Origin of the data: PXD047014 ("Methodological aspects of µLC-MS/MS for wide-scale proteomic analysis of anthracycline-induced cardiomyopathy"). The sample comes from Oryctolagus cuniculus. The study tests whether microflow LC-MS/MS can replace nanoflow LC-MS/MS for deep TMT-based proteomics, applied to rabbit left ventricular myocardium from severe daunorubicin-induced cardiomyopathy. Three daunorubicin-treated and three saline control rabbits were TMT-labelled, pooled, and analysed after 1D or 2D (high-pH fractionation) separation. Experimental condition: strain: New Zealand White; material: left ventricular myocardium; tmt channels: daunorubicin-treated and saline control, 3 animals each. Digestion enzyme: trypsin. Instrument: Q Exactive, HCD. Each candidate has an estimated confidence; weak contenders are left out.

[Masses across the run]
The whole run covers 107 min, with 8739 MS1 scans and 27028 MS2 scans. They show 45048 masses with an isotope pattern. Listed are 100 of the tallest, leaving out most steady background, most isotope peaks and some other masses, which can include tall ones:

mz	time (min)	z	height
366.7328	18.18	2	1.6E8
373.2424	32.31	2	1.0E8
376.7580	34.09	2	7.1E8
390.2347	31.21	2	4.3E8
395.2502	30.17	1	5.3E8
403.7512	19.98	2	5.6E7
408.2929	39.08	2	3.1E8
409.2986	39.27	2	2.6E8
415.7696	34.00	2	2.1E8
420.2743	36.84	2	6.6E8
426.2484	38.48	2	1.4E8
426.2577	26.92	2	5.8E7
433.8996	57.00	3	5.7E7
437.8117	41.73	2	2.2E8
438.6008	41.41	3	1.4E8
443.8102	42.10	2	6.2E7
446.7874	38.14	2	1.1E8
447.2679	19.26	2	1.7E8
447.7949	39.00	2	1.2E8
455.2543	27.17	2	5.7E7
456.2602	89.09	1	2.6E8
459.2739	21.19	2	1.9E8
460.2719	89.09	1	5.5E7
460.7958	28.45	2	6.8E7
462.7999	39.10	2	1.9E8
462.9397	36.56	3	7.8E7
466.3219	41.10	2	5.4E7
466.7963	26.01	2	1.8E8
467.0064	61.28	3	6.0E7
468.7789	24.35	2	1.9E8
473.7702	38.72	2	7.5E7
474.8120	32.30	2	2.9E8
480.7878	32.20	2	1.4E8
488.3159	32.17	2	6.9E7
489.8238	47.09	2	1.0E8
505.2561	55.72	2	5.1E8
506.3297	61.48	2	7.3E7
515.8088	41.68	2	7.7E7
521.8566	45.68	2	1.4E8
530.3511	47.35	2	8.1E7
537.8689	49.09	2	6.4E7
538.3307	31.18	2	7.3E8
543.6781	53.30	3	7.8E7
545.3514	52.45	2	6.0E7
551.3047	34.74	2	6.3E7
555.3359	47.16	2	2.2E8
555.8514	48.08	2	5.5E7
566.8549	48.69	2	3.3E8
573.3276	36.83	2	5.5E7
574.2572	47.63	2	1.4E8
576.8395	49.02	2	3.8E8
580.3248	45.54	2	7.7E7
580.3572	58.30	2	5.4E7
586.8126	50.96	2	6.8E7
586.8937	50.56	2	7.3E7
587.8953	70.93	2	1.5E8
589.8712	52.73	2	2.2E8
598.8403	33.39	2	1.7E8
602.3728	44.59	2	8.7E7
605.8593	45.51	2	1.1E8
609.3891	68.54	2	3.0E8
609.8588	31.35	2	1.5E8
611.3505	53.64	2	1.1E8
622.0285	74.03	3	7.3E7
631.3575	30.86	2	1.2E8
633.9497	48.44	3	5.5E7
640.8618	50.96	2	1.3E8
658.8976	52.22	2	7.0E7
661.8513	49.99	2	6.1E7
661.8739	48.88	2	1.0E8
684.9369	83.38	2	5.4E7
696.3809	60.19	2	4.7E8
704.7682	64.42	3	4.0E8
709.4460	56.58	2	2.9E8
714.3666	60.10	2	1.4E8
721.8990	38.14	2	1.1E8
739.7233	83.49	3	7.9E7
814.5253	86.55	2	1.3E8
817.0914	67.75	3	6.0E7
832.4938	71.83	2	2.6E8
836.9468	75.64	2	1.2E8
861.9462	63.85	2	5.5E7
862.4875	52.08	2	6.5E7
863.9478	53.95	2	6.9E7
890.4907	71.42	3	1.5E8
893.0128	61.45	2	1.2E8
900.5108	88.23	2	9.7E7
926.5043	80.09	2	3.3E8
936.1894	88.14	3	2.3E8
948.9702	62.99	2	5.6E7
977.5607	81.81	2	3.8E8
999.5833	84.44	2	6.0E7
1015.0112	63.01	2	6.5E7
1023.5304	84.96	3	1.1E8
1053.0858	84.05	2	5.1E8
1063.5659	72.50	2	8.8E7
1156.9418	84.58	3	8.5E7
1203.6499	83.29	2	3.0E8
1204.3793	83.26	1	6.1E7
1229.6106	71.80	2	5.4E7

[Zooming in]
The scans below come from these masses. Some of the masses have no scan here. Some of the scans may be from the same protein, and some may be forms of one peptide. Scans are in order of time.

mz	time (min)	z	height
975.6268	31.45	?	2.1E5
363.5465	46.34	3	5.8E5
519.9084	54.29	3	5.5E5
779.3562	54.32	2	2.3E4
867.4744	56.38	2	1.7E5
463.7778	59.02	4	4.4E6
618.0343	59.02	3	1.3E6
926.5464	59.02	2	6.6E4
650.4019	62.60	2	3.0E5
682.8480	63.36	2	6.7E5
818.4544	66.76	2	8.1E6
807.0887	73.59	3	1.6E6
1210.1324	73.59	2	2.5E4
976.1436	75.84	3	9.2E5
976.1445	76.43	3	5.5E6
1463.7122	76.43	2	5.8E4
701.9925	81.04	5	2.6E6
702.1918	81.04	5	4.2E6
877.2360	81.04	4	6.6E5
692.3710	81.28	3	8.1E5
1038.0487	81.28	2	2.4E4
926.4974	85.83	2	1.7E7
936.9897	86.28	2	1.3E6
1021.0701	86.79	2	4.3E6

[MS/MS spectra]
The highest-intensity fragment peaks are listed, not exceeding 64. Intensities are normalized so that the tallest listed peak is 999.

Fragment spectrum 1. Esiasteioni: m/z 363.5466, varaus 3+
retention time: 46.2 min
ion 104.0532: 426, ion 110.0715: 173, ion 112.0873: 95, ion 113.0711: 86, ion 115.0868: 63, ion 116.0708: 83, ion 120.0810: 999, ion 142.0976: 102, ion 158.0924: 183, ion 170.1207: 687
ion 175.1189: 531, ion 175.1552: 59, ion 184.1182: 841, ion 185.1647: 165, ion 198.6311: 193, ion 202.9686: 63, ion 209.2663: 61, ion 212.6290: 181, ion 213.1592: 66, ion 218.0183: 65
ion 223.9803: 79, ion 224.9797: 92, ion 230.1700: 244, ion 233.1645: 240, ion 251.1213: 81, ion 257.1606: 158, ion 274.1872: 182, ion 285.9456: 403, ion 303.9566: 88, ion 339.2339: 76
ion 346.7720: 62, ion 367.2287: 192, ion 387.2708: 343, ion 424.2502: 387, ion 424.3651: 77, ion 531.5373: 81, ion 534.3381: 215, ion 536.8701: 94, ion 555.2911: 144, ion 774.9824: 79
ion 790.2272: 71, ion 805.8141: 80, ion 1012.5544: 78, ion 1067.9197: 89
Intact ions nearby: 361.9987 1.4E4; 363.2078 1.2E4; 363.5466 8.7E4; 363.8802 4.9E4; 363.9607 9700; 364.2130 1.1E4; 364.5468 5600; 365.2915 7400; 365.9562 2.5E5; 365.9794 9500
Peak assignments: 104.0532 = imm. M, 110.0715 = imm. H, 112.0873 = imm. R-NH3, 120.0810 = imm. F, 158.0924 = y1-NH3, 175.1189 = y1, 184.1182 = b1^2, 185.1647 = int. LV-CO, 212.6290 = b2^2, 213.1592 = int. LV, 230.1700 = whole tag, 257.1606 = y2-NH3, 274.1872 = y2, 339.2339 = a1, 367.2287 = b1, 387.2708 = y3, 424.2502 = b2, 534.3381 = y4, 555.2911 = b3
Sequence: [TMT6plex]-HGMFLVR
ID confidence: 80%
Next best: none

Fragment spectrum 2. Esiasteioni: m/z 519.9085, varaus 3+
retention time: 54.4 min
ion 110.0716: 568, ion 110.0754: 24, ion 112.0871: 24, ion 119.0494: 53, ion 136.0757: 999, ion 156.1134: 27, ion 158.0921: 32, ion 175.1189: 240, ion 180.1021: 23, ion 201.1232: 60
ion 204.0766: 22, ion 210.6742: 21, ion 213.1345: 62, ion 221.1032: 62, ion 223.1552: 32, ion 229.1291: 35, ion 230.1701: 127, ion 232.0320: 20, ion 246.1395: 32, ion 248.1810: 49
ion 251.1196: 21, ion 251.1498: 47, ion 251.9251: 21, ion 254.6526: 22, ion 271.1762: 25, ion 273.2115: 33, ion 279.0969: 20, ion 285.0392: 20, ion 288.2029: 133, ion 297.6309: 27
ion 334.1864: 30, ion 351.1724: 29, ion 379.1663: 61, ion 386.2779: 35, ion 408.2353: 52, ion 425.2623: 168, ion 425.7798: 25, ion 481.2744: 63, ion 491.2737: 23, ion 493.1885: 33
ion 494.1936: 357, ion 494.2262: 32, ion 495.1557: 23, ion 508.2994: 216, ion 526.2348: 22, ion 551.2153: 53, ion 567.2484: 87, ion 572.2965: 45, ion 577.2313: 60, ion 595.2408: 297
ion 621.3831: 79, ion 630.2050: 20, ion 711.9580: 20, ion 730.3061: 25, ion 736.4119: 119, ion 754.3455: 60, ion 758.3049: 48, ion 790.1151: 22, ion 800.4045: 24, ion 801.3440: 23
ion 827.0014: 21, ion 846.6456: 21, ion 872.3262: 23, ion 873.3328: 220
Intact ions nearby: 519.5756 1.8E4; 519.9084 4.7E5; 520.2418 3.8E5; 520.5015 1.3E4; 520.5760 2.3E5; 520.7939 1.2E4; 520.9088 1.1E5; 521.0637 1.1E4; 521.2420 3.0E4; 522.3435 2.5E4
Peak assignments: 110.0716 = imm. H, 112.0871 = imm. R-NH3, 136.0757 = imm. Y, 158.0921 = y1-NH3, 175.1189 = y1, 213.1345 = y3^2, 223.1552 = int. HL-CO, 230.1701 = whole tag, 251.1498 = int. HL, 271.1762 = y2-NH3, 279.0969 = int. YD, 288.2029 = y2, 351.1724 = a1, 379.1663 = b1, 408.2353 = y3-NH3, 425.2623 = y3, 494.1936 = b2, 508.2994 = y4-CH4SO, 567.2484 = a3, 572.2965 = y4, 577.2313 = b3-H2O, 595.2408 = b3, 621.3831 = y5-CH4SO, 730.3061 = a4, 736.4119 = y6-CH4SO, 758.3049 = b4, 800.4045 = y6, 873.3328 = b5
Sequence: [TMT6plex]-C[Methylthio]DTYDIM[Oxidation]HLR
ID confidence: 99%
Next best: none

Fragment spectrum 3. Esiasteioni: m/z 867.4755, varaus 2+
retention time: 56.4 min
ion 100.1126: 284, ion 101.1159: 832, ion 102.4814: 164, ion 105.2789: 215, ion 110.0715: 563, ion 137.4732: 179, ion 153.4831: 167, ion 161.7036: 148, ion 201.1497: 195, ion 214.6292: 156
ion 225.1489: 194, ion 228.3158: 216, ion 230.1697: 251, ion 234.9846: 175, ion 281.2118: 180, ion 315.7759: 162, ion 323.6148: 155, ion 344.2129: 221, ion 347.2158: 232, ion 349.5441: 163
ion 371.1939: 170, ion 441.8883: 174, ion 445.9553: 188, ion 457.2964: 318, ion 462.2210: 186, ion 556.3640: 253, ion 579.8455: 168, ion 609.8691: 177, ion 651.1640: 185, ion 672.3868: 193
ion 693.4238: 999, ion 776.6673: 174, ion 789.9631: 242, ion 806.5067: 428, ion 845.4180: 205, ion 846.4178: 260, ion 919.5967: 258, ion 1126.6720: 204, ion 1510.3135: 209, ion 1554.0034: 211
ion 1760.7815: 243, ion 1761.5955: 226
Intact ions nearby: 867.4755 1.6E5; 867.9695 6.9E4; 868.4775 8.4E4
Peak assignments: no assignments
Sequence: no peptide assigned

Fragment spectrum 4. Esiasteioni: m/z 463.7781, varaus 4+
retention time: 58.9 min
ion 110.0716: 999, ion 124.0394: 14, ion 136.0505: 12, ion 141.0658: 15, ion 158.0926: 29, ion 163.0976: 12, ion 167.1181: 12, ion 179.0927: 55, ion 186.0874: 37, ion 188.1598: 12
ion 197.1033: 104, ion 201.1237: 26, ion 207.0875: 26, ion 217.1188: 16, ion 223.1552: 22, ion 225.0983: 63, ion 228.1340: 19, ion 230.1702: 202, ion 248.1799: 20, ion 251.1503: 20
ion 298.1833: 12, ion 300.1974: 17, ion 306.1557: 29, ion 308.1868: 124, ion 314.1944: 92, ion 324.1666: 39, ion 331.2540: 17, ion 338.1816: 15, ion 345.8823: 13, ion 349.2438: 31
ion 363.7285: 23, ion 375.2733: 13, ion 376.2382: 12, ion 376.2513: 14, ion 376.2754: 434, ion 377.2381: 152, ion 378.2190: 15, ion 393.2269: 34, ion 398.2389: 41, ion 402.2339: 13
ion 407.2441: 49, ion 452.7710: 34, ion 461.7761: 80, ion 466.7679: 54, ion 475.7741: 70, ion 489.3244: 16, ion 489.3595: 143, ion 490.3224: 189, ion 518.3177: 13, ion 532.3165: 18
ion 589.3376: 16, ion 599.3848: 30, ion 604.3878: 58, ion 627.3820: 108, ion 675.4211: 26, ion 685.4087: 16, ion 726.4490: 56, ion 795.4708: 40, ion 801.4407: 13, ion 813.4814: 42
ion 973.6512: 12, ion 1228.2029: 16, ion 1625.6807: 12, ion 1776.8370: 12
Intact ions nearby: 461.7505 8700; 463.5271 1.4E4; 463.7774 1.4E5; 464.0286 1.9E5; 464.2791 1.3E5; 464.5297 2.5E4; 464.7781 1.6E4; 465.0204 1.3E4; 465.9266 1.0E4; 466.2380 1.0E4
Peak assignments: 110.0716 = imm. H, 158.0926 = int. NA-CO, 186.0874 = int. NA, 197.1033 = int. SH-CO, 207.0875 = int. SH-H2O, 223.1552 = int. IH-CO, 225.0983 = int. SH, 228.1340 = int. LN, 230.1702 = whole tag, 251.1503 = int. IH, 306.1557 = int. HVS-H2O, 314.1944 = b3^2, 324.1666 = int. HVS, 338.1816 = int. SHL, 349.2438 = a1, 363.7285 = b4^2, 376.2754 = y1, 377.2381 = b1, 393.2269 = b8^3, 398.2389 = b5-H2O^2, 407.2441 = b5^2, 466.7679 = b6-H2O^2, 475.7741 = b6^2, 489.3595 = y2, 490.3224 = b2, 532.3165 = b7^2, 589.3376 = b8^2, 599.3848 = a3, 604.3878 = y3, 627.3820 = b3, 675.4211 = y4, 726.4490 = b4, 795.4708 = b5-H2O, 813.4814 = b5
Sequence: [TMT6plex]-FIHVSHLNADIK[TMT6plex]
ID confidence: 99%
Next best: none

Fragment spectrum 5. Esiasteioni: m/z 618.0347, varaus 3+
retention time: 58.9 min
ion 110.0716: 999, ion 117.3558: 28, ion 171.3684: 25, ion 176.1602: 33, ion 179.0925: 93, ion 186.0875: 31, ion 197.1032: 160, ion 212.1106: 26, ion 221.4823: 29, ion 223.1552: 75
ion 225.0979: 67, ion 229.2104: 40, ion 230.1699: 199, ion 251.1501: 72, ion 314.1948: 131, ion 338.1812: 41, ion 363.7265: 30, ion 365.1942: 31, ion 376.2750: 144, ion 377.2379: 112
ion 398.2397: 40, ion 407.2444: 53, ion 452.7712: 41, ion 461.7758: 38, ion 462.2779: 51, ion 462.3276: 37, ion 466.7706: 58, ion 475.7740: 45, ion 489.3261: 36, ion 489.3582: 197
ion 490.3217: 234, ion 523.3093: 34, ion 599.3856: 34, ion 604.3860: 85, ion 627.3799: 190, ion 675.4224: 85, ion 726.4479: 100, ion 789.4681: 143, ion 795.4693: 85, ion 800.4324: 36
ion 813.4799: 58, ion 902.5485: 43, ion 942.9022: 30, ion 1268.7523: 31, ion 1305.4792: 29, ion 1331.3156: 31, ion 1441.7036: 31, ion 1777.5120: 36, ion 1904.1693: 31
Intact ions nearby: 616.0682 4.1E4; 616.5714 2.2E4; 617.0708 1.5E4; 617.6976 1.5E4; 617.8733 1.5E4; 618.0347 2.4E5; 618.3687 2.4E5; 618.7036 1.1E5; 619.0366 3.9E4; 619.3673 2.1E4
The same neutral mass as scan 4, at another charge and at about the same time. The peaks in common include scan 4's b4^2, b5, b5^2, b6^2, y1, y2, y3 and y4.
Peak assignments: 110.0716 = imm. H, 186.0875 = int. NA, 197.1032 = int. SH-CO, 223.1552 = int. IH-CO, 225.0979 = int. SH, 230.1699 = whole tag, 251.1501 = int. IH, 314.1948 = b3^2, 338.1812 = int. SHL, 363.7265 = b4^2, 365.1942 = int. HLN, 376.2750 = y1, 377.2379 = b1, 398.2397 = b5-H2O^2, 407.2444 = b5^2, 462.3276 = a2, 466.7706 = b6-H2O^2, 475.7740 = b6^2, 489.3582 = y2, 490.3217 = b2, 523.3093 = b7-H2O^2, 599.3856 = a3, 604.3860 = y3, 627.3799 = b3, 675.4224 = y4, 726.4479 = b4, 789.4681 = y5, 795.4693 = b5-H2O, 813.4799 = b5, 902.5485 = y6
Sequence: [TMT6plex]-FIHVSHLNADIK[TMT6plex]
ID confidence: 99%
Next best: none

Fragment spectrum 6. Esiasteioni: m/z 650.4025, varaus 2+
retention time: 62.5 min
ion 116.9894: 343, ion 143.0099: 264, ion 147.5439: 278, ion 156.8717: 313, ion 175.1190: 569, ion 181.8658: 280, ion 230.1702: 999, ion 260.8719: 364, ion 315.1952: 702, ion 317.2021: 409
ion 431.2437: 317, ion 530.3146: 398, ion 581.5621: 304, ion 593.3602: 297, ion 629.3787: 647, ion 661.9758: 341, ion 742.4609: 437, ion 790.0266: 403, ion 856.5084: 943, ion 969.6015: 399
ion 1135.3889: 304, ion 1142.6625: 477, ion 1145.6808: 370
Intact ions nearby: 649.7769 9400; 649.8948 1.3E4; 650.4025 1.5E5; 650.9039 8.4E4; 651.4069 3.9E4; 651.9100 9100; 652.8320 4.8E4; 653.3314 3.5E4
Peak assignments: 175.1190 = y1, 230.1702 = whole tag, 317.2021 = b1, 431.2437 = b2, 530.3146 = b3, 629.3787 = b4, 742.4609 = b5, 856.5084 = b6, 969.6015 = b7
Sequence: [TMT6plex]-SNVVINLVGR
ID confidence: 99%
Next best: none

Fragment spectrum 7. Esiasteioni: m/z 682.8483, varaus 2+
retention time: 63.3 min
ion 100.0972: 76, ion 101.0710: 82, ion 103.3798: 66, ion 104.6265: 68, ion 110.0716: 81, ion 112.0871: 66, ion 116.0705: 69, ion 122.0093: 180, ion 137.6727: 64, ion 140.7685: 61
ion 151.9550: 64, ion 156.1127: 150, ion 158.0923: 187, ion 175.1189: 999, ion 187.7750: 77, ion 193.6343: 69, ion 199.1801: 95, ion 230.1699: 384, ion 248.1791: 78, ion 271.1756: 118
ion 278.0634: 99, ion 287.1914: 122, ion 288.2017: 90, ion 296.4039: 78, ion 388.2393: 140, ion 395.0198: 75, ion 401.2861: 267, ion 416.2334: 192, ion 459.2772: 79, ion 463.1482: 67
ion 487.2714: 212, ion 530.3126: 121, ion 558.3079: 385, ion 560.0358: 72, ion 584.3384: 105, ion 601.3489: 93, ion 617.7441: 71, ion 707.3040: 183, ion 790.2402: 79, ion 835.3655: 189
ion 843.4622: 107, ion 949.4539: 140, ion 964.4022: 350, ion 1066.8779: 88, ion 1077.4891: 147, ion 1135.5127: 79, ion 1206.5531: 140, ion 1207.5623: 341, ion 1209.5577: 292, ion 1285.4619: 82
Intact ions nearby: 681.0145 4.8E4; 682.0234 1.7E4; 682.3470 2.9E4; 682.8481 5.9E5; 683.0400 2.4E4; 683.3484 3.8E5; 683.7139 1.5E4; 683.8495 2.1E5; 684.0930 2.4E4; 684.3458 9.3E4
Peak assignments: 101.0710 = imm. Q, 112.0871 = imm. R-NH3, 158.0923 = y1-NH3, 175.1189 = y1, 230.1699 = whole tag, 271.1756 = y2-NH3, 278.0634 = int. C[Methylthio]Q, 287.1914 = b1, 288.2017 = y2, 388.2393 = a2, 401.2861 = y3, 416.2334 = b2, 459.2772 = a3, 487.2714 = b3, 530.3126 = a4, 558.3079 = b4, 707.3040 = b5, 835.3655 = b6, 949.4539 = y8, 964.4022 = b7, 1077.4891 = b8
Sequence: [TMT6plex]-GEAAC[Methylthio]QELLR
ID confidence: 99%
Next best: none

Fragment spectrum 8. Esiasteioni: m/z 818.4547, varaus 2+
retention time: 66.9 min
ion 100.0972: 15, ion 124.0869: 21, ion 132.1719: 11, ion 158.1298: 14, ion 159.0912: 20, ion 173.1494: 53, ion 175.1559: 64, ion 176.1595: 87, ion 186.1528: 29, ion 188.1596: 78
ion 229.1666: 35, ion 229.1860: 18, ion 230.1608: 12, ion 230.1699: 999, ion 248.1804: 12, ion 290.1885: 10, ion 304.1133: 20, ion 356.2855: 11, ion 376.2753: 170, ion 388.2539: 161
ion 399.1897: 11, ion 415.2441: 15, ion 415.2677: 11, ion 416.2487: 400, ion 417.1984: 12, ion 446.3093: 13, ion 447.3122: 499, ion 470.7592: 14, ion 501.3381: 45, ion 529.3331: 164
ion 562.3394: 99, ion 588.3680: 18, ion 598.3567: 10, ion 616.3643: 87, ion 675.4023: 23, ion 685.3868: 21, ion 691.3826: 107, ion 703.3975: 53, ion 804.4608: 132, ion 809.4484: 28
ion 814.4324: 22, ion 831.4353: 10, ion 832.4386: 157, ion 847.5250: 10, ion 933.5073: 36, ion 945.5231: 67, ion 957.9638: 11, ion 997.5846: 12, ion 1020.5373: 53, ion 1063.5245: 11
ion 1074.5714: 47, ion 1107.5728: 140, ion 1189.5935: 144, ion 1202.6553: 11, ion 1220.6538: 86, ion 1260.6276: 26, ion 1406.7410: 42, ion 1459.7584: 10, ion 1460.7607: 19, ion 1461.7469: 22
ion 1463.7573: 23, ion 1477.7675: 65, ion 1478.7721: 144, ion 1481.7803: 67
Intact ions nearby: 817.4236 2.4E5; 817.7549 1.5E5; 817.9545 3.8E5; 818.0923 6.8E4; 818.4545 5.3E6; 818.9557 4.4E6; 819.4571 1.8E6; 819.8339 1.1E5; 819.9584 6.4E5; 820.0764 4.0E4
Peak assignments: 159.0912 = imm. W, 230.1699 = whole tag, 304.1133 = int. SSE, 376.2753 = y1, 388.2539 = a1, 416.2487 = b1, 417.1984 = int. LSSE, 447.3122 = y2, 501.3381 = a2, 529.3331 = b2, 562.3394 = y3, 588.3680 = a3, 598.3567 = b3-H2O, 616.3643 = b3, 675.4023 = a4, 685.3868 = b4-H2O, 691.3826 = y4, 703.3975 = b4, 804.4608 = y5, 809.4484 = p-H2O^2, 814.4324 = b5-H2O, 832.4386 = b5, 933.5073 = y6, 945.5231 = b6, 1020.5373 = y7, 1074.5714 = b7, 1107.5728 = y8, 1189.5935 = b8, 1202.6553 = y9-H2O, 1220.6538 = y9, 1260.6276 = b9
Sequence: [TMT6plex]-WLSSEIEDAK[TMT6plex]
ID confidence: 99%
Next best: none

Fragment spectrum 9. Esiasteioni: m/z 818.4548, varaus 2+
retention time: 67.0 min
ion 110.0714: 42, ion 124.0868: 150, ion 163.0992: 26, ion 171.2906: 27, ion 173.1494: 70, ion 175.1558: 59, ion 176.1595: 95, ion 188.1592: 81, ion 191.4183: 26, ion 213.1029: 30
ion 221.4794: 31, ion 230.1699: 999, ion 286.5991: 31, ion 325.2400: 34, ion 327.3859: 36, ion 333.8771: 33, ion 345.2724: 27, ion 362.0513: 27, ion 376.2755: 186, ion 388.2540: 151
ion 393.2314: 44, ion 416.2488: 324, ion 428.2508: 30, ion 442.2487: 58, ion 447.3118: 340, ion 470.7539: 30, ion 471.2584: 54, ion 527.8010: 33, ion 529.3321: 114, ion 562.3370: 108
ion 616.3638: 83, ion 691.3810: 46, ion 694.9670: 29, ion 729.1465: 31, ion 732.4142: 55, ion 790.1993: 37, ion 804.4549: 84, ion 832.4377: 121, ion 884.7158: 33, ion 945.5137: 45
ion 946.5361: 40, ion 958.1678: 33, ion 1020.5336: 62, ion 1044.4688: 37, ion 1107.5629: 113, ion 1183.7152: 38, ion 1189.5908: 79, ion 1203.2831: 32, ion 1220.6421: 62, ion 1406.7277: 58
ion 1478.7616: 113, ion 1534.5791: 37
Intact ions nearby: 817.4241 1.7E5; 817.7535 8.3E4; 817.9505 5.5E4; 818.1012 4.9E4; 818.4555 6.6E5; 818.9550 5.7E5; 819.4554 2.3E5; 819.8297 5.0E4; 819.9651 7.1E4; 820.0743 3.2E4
The same precursor as scan 8 and at about the same time. The peaks in common include scan 8's y1, y2, y3, y4, y5, y7, y8 and y9.
Peak assignments: 230.1699 = whole tag, 376.2755 = y1, 388.2540 = a1, 416.2488 = b1, 447.3118 = y2, 529.3321 = b2, 562.3370 = y3, 616.3638 = b3, 691.3810 = y4, 804.4549 = y5, 832.4377 = b5, 945.5137 = b6, 1020.5336 = y7, 1107.5629 = y8, 1189.5908 = b8, 1220.6421 = y9
Sequence: [TMT6plex]-WLSSEIEDAK[TMT6plex]
ID confidence: 99%
Next best: none

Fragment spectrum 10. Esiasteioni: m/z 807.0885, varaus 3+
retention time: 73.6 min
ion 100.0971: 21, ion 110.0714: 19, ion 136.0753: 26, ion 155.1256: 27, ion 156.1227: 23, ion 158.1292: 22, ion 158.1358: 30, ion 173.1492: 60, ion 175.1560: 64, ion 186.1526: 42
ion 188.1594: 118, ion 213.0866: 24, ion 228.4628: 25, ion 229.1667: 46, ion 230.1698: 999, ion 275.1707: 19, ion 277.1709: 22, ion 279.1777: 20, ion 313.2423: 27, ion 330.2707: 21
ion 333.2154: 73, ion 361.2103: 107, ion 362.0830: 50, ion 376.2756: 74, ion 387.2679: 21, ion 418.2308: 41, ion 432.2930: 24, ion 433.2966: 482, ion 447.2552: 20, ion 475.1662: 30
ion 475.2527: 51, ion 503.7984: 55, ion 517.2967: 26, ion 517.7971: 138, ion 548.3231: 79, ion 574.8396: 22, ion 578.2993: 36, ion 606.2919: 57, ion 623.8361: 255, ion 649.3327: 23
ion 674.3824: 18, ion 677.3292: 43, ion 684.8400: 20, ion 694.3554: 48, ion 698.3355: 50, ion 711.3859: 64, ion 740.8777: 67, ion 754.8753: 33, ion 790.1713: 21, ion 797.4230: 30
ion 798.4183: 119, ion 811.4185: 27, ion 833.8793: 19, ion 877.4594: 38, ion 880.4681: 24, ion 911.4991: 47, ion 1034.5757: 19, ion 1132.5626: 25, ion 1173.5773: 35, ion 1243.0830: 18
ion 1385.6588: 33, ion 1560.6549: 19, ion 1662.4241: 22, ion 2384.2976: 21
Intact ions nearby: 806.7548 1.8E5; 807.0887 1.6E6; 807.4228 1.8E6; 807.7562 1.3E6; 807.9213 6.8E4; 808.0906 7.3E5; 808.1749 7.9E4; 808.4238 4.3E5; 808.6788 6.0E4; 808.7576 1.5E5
Peak assignments: 136.0753 = imm. Y, 213.0866 = int. PD, 230.1698 = whole tag, 333.2154 = a1, 361.2103 = b1, 362.0830 = int. PDC[Methylthio], 376.2756 = y1, 418.2308 = b2, 433.2966 = y2, 447.2552 = a3, 475.1662 = int. PDC[Methylthio]I, 475.2527 = b3, 517.7971 = b6^2, 548.3231 = y3, 578.2993 = a4, 606.2919 = b4, 623.8361 = b8^2, 649.3327 = a5, 677.3292 = b5, 694.3554 = y4-NH3, 698.3355 = b9^2, 711.3859 = y4, 754.8753 = b10^2, 798.4183 = y5, 811.4185 = b11^2, 911.4991 = y6, 1173.5773 = y8, 1385.6588 = y10
Sequence: [TMT6plex]-MGGMAK[TMT6plex]PDC[Methylthio]IISYDGK[TMT6plex]
ID confidence: 99%
Next best: none

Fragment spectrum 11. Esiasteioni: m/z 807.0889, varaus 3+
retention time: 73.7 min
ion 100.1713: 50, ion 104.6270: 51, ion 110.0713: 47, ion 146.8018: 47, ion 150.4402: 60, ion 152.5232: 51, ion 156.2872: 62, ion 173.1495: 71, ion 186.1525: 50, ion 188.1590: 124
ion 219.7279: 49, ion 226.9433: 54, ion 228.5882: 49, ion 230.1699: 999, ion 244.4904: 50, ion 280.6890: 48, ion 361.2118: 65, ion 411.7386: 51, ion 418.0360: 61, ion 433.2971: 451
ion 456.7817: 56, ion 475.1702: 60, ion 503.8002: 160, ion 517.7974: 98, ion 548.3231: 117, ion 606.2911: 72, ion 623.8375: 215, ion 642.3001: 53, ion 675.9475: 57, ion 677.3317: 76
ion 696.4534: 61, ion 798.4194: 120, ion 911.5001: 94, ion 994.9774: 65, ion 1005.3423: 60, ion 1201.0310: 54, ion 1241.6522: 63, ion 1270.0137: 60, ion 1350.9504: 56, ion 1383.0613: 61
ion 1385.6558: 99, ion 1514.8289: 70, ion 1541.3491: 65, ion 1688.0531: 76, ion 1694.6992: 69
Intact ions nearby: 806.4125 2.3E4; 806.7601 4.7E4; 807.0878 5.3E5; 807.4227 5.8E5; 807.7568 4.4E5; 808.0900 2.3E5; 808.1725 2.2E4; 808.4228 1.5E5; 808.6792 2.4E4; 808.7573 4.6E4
The same precursor as scan 10 and at about the same time. The peaks in common include scan 10's b5, b6^2, b8^2, y2, y3, y5, y6 and y10.
Peak assignments: 230.1699 = whole tag, 361.2118 = b1, 433.2971 = y2, 475.1702 = int. PDC[Methylthio]I, 517.7974 = b6^2, 548.3231 = y3, 606.2911 = b4, 623.8375 = b8^2, 677.3317 = b5, 798.4194 = y5, 911.5001 = y6, 1385.6558 = y10
Sequence: [TMT6plex]-MGGMAK[TMT6plex]PDC[Methylthio]IISYDGK[TMT6plex]
ID confidence: 99%
Next best: none

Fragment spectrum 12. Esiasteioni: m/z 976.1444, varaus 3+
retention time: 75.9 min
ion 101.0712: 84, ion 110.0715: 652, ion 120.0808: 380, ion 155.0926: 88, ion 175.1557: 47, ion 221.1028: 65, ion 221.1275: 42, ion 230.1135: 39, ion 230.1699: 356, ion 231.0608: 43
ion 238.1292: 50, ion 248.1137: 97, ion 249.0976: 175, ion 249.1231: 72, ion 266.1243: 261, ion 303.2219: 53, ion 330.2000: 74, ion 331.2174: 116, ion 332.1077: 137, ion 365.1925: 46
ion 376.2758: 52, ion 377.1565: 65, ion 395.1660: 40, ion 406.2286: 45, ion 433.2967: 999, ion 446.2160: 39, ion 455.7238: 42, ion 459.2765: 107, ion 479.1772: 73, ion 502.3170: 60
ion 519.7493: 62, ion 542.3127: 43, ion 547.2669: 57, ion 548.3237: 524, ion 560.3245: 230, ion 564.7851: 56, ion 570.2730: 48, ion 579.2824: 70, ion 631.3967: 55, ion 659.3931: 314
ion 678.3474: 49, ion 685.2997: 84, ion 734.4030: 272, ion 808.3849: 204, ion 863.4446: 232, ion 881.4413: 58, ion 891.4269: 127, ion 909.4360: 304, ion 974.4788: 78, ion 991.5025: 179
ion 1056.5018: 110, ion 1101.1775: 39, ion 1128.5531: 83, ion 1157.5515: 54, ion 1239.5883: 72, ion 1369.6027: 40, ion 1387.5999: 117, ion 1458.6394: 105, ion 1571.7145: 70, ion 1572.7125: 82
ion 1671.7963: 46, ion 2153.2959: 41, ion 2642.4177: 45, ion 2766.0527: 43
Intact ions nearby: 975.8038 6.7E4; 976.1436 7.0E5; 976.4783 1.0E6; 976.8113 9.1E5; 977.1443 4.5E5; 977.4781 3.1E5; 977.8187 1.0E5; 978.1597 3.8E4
Peak assignments: 101.0712 = imm. Q, 110.0715 = imm. H, 120.0808 = imm. F, 221.1275 = int. TF-CO, 230.1135 = int. QT, 230.1699 = whole tag, 231.0608 = int. DD, 238.1292 = int. QH-CO, 249.1231 = int. TF, 266.1243 = int. QH, 303.2219 = a1, 331.2174 = b1, 332.1077 = int. TDD, 365.1925 = int. VQH, 376.2758 = y1, 377.1565 = int. HQE-H2O, 395.1660 = int. HQE, 433.2967 = y2, 459.2765 = b2, 479.1772 = int. FTDD, 542.3127 = b3-H2O, 548.3237 = y3, 560.3245 = b3, 564.7851 = y7^2, 631.3967 = a4, 659.3931 = b4, 678.3474 = y9^2, 734.4030 = y4, 808.3849 = b5, 863.4446 = y5, 881.4413 = a6, 891.4269 = b6-H2O, 909.4360 = b6, 974.4788 = y6-NH3, 991.5025 = y6, 1056.5018 = b7, 1128.5531 = y7, 1157.5515 = b8, 1239.5883 = y8-NH3, 1369.6027 = b10-H2O, 1387.5999 = b10, 1458.6394 = b11, 1571.7145 = b12, 1572.7125 = b12 M+1
Sequence: [TMT6plex]-TQTVC[Methylthio]TFTDDALVQHQEWDGK[TMT6plex]
ID confidence: 99%
Next best: none

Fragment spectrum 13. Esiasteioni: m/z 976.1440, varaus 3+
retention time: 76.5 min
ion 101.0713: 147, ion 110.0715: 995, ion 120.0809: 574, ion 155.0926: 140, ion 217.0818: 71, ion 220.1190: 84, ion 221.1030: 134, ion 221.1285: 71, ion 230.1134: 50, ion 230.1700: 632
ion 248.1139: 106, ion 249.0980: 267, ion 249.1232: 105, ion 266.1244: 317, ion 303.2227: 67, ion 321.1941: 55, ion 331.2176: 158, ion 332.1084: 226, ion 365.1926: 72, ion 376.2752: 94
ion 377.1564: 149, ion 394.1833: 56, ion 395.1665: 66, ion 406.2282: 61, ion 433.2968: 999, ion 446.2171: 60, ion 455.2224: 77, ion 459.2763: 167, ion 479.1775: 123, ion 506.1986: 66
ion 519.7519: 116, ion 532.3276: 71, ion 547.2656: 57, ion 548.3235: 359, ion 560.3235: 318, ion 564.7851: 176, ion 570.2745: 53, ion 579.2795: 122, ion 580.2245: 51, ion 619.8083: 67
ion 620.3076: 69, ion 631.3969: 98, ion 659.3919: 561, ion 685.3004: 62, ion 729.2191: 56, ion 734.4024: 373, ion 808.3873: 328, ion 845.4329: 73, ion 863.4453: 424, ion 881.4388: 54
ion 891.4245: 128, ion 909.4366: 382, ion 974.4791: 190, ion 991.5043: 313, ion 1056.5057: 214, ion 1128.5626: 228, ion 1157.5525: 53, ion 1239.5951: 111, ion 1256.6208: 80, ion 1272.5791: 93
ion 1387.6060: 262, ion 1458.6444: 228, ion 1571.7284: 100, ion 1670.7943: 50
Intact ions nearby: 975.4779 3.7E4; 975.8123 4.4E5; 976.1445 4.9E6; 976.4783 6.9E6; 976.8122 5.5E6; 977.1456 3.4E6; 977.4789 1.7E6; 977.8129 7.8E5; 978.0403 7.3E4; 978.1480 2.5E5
The same precursor as scan 12. Recurring here: scan 12's y1, y2, y3, y4, y5, y6, y7 and y7^2.
Peak assignments: 101.0713 = imm. Q, 110.0715 = imm. H, 120.0809 = imm. F, 217.0818 = int. TD, 221.1285 = int. TF-CO, 230.1134 = int. QT, 230.1700 = whole tag, 249.1232 = int. TF, 266.1244 = int. QH, 303.2227 = a1, 331.2176 = b1, 332.1084 = int. TDD, 365.1926 = int. VQH, 376.2752 = y1, 377.1564 = int. HQE-H2O, 394.1833 = int. QHQ, 395.1665 = int. HQE, 433.2968 = y2, 459.2763 = b2, 479.1775 = int. FTDD, 532.3276 = a3, 548.3235 = y3, 560.3235 = b3, 564.7851 = y7^2, 619.8083 = y8-H2O^2, 620.3076 = y8-H2O^2 M+1, 631.3969 = a4, 659.3919 = b4, 734.4024 = y4, 808.3873 = b5, 845.4329 = y5-H2O, 863.4453 = y5, 881.4388 = a6, 891.4245 = b6-H2O, 909.4366 = b6, 974.4791 = y6-NH3, 991.5043 = y6, 1056.5057 = b7, 1128.5626 = y7, 1157.5525 = b8, 1239.5951 = y8-NH3, 1256.6208 = y8, 1272.5791 = b9, 1387.6060 = b10, 1458.6444 = b11, 1571.7284 = b12, 1670.7943 = b13
Sequence: [TMT6plex]-TQTVC[Methylthio]TFTDDALVQHQEWDGK[TMT6plex]
ID confidence: 99%
Next best: none

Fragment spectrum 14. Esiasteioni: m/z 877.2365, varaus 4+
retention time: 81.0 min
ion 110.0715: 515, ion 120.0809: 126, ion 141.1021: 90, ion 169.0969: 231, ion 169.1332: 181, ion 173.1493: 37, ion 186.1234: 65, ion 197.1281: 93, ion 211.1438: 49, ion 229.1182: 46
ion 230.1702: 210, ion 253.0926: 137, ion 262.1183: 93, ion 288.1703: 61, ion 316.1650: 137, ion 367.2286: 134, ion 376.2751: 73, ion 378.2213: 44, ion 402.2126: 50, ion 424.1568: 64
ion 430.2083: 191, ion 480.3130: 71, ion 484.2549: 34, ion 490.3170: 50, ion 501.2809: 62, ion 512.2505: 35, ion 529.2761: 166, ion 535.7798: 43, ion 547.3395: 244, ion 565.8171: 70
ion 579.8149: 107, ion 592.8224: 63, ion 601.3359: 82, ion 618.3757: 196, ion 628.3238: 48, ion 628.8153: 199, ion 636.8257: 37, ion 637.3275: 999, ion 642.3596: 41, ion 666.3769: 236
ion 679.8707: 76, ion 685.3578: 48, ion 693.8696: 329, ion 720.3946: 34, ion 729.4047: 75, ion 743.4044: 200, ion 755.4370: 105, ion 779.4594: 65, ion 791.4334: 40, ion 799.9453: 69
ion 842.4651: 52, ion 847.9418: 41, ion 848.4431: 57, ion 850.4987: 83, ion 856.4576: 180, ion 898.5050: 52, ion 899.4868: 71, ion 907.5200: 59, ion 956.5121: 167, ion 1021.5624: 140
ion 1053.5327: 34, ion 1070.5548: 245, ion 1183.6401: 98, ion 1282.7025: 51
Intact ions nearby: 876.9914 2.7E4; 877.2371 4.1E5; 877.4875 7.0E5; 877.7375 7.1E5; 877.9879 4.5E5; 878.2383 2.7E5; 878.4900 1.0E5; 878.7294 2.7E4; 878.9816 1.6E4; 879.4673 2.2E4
Peak assignments: 110.0715 = imm. H, 120.0809 = imm. F, 141.1021 = int. PA-CO, 169.0969 = int. PA, 169.1332 = int. PV-CO, 197.1281 = int. PV, 211.1438 = int. LP, 229.1182 = int. DL, 230.1702 = whole tag, 253.0926 = int. HD, 262.1183 = int. FN, 316.1650 = int. PAF, 367.2286 = b1, 376.2751 = y1, 378.2213 = y5^2, 424.1568 = int. GNHD, 430.2083 = int. PAFN, 480.3130 = b2, 490.3170 = y2, 529.2761 = int. PAFNV, 535.7798 = y9^2, 547.3395 = y3, 579.8149 = b9^2, 618.3757 = y4, 628.3238 = b10-H2O^2, 628.8153 = b10-NH3^2, 637.3275 = b10^2, 642.3596 = int. PAFNVI, 666.3769 = b4, 685.3578 = b11-NH3^2, 693.8696 = b11^2, 743.4044 = b12^2, 755.4370 = y5, 779.4594 = b5, 791.4334 = b13-NH3^2, 799.9453 = b13^2, 842.4651 = y6, 847.9418 = y15-NH3^2, 848.4431 = y15-NH3^2 M+1, 850.4987 = b6, 856.4576 = y15^2, 899.4868 = y7, 907.5200 = b7, 956.5121 = y8, 1021.5624 = b8, 1053.5327 = y9-NH3, 1070.5548 = y9, 1183.6401 = y10, 1282.7025 = y11
Sequence: [TMT6plex]-HIADLAGNHDLVLPVPAFNVINGGSHAGNK[TMT6plex]
ID confidence: 99%
Next best: none

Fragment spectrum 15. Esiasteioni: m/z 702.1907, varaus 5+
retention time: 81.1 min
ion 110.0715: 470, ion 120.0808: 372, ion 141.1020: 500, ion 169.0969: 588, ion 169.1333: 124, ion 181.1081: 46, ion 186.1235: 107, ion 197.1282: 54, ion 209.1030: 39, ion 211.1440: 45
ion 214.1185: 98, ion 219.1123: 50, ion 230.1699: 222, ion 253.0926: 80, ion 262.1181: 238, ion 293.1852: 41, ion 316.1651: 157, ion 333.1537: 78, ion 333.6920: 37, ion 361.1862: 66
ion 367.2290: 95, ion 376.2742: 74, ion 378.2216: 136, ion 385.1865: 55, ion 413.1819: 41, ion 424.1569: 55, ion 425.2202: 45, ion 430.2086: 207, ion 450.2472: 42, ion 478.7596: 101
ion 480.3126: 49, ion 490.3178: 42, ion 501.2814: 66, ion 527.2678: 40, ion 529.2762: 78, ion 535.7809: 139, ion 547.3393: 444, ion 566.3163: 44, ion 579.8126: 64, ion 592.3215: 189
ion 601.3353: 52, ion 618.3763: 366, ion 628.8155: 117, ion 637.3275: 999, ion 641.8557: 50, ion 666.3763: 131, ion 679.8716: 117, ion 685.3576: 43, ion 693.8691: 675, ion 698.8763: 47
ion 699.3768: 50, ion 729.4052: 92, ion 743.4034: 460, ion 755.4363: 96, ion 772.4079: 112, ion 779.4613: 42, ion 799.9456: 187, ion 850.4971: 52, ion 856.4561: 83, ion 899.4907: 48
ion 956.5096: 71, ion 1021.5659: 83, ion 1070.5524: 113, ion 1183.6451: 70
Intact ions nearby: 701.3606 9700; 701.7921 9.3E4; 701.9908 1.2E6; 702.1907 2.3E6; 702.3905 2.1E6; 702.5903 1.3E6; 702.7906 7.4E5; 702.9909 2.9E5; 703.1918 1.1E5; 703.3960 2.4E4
Peak assignments: 110.0715 = imm. H, 120.0808 = imm. F, 141.1020 = int. PA-CO, 169.0969 = int. PA, 169.1333 = int. PV-CO, 181.1081 = int. HA-CO, 186.1235 = int. NV-CO, 197.1282 = int. PV, 209.1030 = int. HA, 211.1440 = int. LP, 214.1185 = int. NV, 219.1123 = int. AF, 230.1699 = whole tag, 253.0926 = int. HD, 262.1181 = int. FN, 316.1651 = int. PAF, 333.1537 = int. AFN, 333.6920 = b4^2, 361.1862 = int. FNV, 367.2290 = b1, 376.2742 = y1, 378.2216 = y5^2, 424.1569 = int. GNHD, 425.2202 = b10^3, 430.2086 = int. PAFN, 450.2472 = y7^2, 478.7596 = y8^2, 480.3126 = b2, 490.3178 = y2, 527.2678 = y9-NH3^2, 529.2762 = int. PAFNV, 535.7809 = y9^2, 547.3393 = y3, 579.8126 = b9^2, 592.3215 = y10^2, 618.3763 = y4, 628.8155 = b10-NH3^2, 637.3275 = b10^2, 641.8557 = y11^2, 666.3763 = b4, 685.3576 = b11-NH3^2, 693.8691 = b11^2, 698.8763 = y12^2, 699.3768 = y12^2 M+1, 743.4034 = b12^2, 755.4363 = y5, 772.4079 = y13^2, 779.4613 = b5, 799.9456 = b13^2, 850.4971 = b6, 856.4561 = y15^2, 899.4907 = y7, 956.5096 = y8, 1021.5659 = b8, 1070.5524 = y9, 1183.6451 = y10
Sequence: [TMT6plex]-HIADLAGNHDLVLPVPAFNVINGGSHAGNK[TMT6plex] with an M+1 precursor
ID confidence: 99%
Next best: none

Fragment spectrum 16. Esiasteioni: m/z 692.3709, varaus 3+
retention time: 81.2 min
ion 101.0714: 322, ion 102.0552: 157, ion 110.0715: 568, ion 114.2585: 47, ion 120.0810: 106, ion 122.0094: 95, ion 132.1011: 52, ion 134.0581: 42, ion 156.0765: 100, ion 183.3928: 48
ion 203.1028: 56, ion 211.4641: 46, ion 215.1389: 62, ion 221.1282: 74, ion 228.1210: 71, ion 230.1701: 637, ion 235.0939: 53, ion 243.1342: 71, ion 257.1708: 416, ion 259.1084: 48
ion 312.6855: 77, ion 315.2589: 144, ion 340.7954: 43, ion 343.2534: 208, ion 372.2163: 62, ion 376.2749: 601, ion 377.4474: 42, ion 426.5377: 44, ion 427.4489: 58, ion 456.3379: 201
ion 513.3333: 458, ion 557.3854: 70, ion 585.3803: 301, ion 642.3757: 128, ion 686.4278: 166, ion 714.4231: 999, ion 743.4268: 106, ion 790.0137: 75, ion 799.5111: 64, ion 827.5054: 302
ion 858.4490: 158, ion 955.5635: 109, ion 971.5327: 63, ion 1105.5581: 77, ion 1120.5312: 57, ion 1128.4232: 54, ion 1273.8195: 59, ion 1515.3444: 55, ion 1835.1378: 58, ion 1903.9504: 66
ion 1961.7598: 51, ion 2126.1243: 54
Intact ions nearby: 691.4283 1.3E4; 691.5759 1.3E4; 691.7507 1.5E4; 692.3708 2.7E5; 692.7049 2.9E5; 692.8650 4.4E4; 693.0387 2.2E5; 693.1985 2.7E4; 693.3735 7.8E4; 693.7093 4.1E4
Peak assignments: 101.0714 = imm. Q, 102.0552 = imm. E, 110.0715 = imm. H, 215.1389 = int. LE-CO, 230.1701 = whole tag, 243.1342 = int. LE, 257.1708 = y2^2, 312.6855 = y3-H2O^2, 315.2589 = a1, 343.2534 = b1, 372.2163 = y4^2, 376.2749 = y1, 456.3379 = b2, 513.3333 = y2, 557.3854 = a3, 585.3803 = b3, 642.3757 = y3, 686.4278 = a4, 714.4231 = b4, 743.4268 = y4, 799.5111 = a5, 827.5054 = b5, 858.4490 = y5, 955.5635 = b6, 971.5327 = y6, 1120.5312 = y7
Sequence: [TMT6plex]-ILEEIQC[Methylthio]LDTEHK[TMT6plex]
ID confidence: 99%
Next best: none

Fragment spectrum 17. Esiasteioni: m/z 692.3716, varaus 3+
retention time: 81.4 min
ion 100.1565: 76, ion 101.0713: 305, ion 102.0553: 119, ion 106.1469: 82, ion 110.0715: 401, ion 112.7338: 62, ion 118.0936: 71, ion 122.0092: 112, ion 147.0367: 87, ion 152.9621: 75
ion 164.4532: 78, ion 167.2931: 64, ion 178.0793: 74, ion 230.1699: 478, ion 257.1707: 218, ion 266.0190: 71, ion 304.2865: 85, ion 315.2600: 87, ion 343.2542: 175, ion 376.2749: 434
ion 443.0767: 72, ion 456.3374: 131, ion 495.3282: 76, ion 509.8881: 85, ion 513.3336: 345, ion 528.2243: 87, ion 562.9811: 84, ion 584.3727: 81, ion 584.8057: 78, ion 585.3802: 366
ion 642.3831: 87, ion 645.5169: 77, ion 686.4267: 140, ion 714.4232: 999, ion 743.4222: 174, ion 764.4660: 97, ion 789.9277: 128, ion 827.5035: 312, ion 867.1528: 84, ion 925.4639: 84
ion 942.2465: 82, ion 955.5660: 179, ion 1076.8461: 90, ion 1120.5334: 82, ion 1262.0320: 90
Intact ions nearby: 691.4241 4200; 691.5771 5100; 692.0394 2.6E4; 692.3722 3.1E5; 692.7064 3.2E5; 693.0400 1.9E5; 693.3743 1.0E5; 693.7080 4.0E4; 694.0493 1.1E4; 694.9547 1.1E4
Same precursor as scan 16 and at about the same time. The peaks in common include that scan's b5, b6, y1, y2, y2^2, y3, y4 and y7.
Peak assignments: 101.0713 = imm. Q, 102.0553 = imm. E, 110.0715 = imm. H, 230.1699 = whole tag, 257.1707 = y2^2, 315.2600 = a1, 343.2542 = b1, 376.2749 = y1, 456.3374 = b2, 513.3336 = y2, 585.3802 = b3, 642.3831 = y3, 686.4267 = a4, 714.4232 = b4, 743.4222 = y4, 827.5035 = b5, 955.5660 = b6, 1120.5334 = y7
Sequence: [TMT6plex]-ILEEIQC[Methylthio]LDTEHK[TMT6plex]
ID confidence: 99%
Next best: none

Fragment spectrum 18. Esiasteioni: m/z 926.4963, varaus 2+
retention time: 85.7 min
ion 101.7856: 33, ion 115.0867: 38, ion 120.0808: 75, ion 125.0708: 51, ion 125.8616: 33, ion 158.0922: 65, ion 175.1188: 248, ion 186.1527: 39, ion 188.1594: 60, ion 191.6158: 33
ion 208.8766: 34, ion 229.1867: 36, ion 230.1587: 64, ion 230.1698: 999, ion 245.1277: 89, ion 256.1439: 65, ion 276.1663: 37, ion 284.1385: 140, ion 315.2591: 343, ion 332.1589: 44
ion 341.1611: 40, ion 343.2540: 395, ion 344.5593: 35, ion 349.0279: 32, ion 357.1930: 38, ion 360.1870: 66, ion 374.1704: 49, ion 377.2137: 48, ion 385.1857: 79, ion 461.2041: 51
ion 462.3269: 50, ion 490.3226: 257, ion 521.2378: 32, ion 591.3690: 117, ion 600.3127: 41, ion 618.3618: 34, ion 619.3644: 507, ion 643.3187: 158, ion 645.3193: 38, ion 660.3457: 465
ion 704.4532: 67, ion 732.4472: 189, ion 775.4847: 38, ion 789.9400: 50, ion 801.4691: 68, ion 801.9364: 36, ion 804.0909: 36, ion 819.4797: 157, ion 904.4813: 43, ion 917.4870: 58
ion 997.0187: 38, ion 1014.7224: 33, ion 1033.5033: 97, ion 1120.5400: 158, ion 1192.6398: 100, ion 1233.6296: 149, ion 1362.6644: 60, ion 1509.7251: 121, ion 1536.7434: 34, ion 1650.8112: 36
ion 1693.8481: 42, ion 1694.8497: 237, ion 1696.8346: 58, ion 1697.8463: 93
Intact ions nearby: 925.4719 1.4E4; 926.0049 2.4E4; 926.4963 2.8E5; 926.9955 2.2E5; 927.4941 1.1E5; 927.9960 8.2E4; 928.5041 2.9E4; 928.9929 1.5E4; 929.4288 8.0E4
Peak assignments: 120.0808 = imm. F, 158.0922 = y1-NH3, 175.1188 = y1, 230.1698 = whole tag, 245.1277 = int. PF, 256.1439 = int. PW-CO, 276.1663 = y2, 284.1385 = int. PW, 315.2591 = a1, 332.1589 = int. SPF, 343.2540 = b1, 360.1870 = y3-NH3, 374.1704 = int. PFE, 377.2137 = y3, 385.1857 = int. PWT, 461.2041 = int. SPFE, 462.3269 = a2, 490.3226 = b2, 591.3690 = a3, 619.3644 = b3, 643.3187 = y5-NH3, 660.3457 = y5, 704.4532 = a4, 732.4472 = b4, 801.4691 = b5-H2O, 819.4797 = b5, 917.4870 = p-H2O^2, 1033.5033 = y8, 1120.5400 = y9, 1192.6398 = b8, 1233.6296 = y10, 1362.6644 = y11, 1509.7251 = y12
Sequence: [TMT6plex]-LFEISPFEPWTTR
ID confidence: 99%
Next best: none

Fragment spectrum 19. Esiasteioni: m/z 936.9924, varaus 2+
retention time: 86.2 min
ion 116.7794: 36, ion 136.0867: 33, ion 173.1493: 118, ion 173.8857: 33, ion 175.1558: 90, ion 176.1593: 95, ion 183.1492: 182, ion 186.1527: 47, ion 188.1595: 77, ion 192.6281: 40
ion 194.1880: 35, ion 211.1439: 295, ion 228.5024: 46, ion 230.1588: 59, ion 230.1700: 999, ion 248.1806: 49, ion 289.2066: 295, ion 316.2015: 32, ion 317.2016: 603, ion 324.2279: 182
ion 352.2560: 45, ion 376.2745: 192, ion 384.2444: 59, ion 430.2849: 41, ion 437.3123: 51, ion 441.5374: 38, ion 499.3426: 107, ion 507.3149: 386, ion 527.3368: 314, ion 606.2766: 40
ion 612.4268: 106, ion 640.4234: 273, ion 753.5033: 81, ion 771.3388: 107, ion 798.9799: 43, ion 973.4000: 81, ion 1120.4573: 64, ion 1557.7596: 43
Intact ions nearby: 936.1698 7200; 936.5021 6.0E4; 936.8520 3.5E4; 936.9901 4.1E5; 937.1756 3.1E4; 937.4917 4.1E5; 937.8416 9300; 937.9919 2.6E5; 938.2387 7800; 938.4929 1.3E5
Peak assignments: 183.1492 = int. PL-CO, 211.1439 = int. PL, 230.1700 = whole tag, 289.2066 = a1, 317.2016 = b1, 324.2279 = int. PLI, 376.2745 = y1, 437.3123 = int. PLII, 499.3426 = a3, 507.3149 = y2, 527.3368 = b3, 612.4268 = a4, 640.4234 = b4, 753.5033 = b5, 771.3388 = y4, 973.4000 = y6, 1120.4573 = y7
Sequence: [TMT6plex]-SPLIIFSDC[Methylthio]DMK[TMT6plex]
ID confidence: 99%
Next best: none

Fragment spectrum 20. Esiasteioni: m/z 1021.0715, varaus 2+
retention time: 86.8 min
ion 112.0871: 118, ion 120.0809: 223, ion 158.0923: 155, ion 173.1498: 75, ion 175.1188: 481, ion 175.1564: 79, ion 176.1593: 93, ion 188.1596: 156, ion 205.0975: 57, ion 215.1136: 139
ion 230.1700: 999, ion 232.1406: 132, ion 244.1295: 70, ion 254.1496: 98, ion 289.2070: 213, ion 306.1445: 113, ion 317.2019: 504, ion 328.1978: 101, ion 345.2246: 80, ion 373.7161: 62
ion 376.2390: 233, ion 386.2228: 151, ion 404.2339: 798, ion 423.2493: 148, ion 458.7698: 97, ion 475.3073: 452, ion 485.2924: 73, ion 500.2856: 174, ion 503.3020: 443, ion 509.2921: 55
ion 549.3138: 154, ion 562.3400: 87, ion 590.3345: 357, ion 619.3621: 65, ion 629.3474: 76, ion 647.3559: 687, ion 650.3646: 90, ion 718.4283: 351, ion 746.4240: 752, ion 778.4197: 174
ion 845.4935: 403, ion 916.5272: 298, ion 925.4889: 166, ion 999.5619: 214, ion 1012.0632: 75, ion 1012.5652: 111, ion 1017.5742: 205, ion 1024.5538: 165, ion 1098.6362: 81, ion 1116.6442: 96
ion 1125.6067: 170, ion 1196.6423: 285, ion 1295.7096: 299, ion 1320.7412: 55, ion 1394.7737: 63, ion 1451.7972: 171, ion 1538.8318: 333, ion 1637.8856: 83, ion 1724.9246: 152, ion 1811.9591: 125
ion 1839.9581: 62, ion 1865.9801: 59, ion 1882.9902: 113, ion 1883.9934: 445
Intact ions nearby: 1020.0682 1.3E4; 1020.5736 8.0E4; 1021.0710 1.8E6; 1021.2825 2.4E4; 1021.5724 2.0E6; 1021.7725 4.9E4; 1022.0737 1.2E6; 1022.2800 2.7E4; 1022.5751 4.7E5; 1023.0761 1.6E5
Peak assignments: 112.0871 = imm. R-NH3, 120.0809 = imm. F, 158.0923 = y1-NH3, 175.1188 = y1, 205.0975 = int. FG, 215.1136 = y2-NH3, 230.1700 = whole tag, 232.1406 = y2, 244.1295 = int. VSG, 289.2070 = a1, 306.1445 = int. TGF, 317.2019 = b1, 328.1978 = y3-NH3, 345.2246 = y3, 376.2390 = a2, 386.2228 = b2-H2O, 404.2339 = b2, 475.3073 = a3, 485.2924 = b3-H2O, 503.3020 = b3, 549.3138 = y5, 562.3400 = a4, 590.3345 = b4, 619.3621 = a5, 629.3474 = b5-H2O, 647.3559 = b5, 650.3646 = y6, 718.4283 = a6, 746.4240 = b6, 778.4197 = y8, 845.4935 = b7, 916.5272 = b8, 925.4889 = y9, 999.5619 = b9-H2O, 1012.0632 = p-H2O^2, 1012.5652 = p-H2O^2 M+1, 1017.5742 = b9, 1024.5538 = y10, 1098.6362 = b10-H2O, 1116.6442 = b10, 1125.6067 = y11, 1196.6423 = y12, 1295.7096 = y13, 1320.7412 = b12, 1394.7737 = y14, 1451.7972 = y15, 1538.8318 = y16, 1637.8856 = y17, 1724.9246 = y18
Sequence: [TMT6plex]-SSVSGVVATVFGATGFLGR
ID confidence: 99%
Next best: none

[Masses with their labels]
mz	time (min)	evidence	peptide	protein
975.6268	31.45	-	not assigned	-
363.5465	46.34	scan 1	[TMT6plex]-HGMFLVR (uncertain)	CRKL, if the peptide is right
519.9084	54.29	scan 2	[TMT6plex]-C[Methylthio]DTYDIM[Oxidation]HLR	NDUFA9
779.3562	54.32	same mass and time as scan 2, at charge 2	[TMT6plex]-C[Methylthio]DTYDIM[Oxidation]HLR	NDUFA9
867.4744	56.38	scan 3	not assigned	-
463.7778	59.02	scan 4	[TMT6plex]-FIHVSHLNADIK[TMT6plex]	NDUFA9
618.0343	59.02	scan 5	[TMT6plex]-FIHVSHLNADIK[TMT6plex]	NDUFA9
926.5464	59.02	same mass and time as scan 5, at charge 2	[TMT6plex]-FIHVSHLNADIK[TMT6plex]	NDUFA9
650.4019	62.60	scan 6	[TMT6plex]-SNVVINLVGR	NDUFA9
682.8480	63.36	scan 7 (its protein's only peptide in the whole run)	[TMT6plex]-GEAAC[Methylthio]QELLR	NOL3 (rests on one peptide)
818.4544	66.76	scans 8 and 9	[TMT6plex]-WLSSEIEDAK[TMT6plex]	NDUFA9
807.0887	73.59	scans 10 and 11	[TMT6plex]-MGGMAK[TMT6plex]PDC[Methylthio]IISYDGK[TMT6plex]	FABP5
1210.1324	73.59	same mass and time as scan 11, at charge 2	[TMT6plex]-MGGMAK[TMT6plex]PDC[Methylthio]IISYDGK[TMT6plex]	FABP5
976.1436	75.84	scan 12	[TMT6plex]-TQTVC[Methylthio]TFTDDALVQHQEWDGK[TMT6plex]	FABP5
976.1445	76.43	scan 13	[TMT6plex]-TQTVC[Methylthio]TFTDDALVQHQEWDGK[TMT6plex]	FABP5
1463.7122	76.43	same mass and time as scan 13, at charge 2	[TMT6plex]-TQTVC[Methylthio]TFTDDALVQHQEWDGK[TMT6plex]	FABP5
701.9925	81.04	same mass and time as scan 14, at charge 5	[TMT6plex]-HIADLAGNHDLVLPVPAFNVINGGSHAGNK[TMT6plex]	ENO3
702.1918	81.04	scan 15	[TMT6plex]-HIADLAGNHDLVLPVPAFNVINGGSHAGNK[TMT6plex] with an M+1 precursor	ENO3
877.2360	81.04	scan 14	[TMT6plex]-HIADLAGNHDLVLPVPAFNVINGGSHAGNK[TMT6plex]	ENO3
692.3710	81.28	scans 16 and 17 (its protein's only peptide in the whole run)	[TMT6plex]-ILEEIQC[Methylthio]LDTEHK[TMT6plex]	Interferon induced protein with tetratricopeptide repeats 1B (A0A5F9C6P3) (rests on one peptide)
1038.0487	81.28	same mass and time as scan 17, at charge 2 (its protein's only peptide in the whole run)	[TMT6plex]-ILEEIQC[Methylthio]LDTEHK[TMT6plex]	Interferon induced protein with tetratricopeptide repeats 1B (A0A5F9C6P3) (rests on one peptide)
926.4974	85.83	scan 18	[TMT6plex]-LFEISPFEPWTTR	NDUFA9
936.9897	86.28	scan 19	[TMT6plex]-SPLIIFSDC[Methylthio]DMK[TMT6plex]	4-trimethylaminobutyraldehyde dehydrogenase (A0A5F9CLN2)
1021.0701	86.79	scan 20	[TMT6plex]-SSVSGVVATVFGATGFLGR	NDUFA9

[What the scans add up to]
- Scans 2, 4, 5, 6, 8, 9, 18 and 20: 6 peptides of NADH dehydrogenase [ubiquinone] 1 alpha subcomplex subunit 9, mitochondrial (NDUFA9, G1TM60). These scans cover residues 49-67, 86-95, 123-132, 164-175, 304-316 and 361-370 of its 377 residues.
- Scans 10, 11, 12 and 13: 2 peptides of Fatty acid binding protein 5 (FABP5, G1SZ91). These scans cover residues 1-16 and 49-69 of its 101 residues.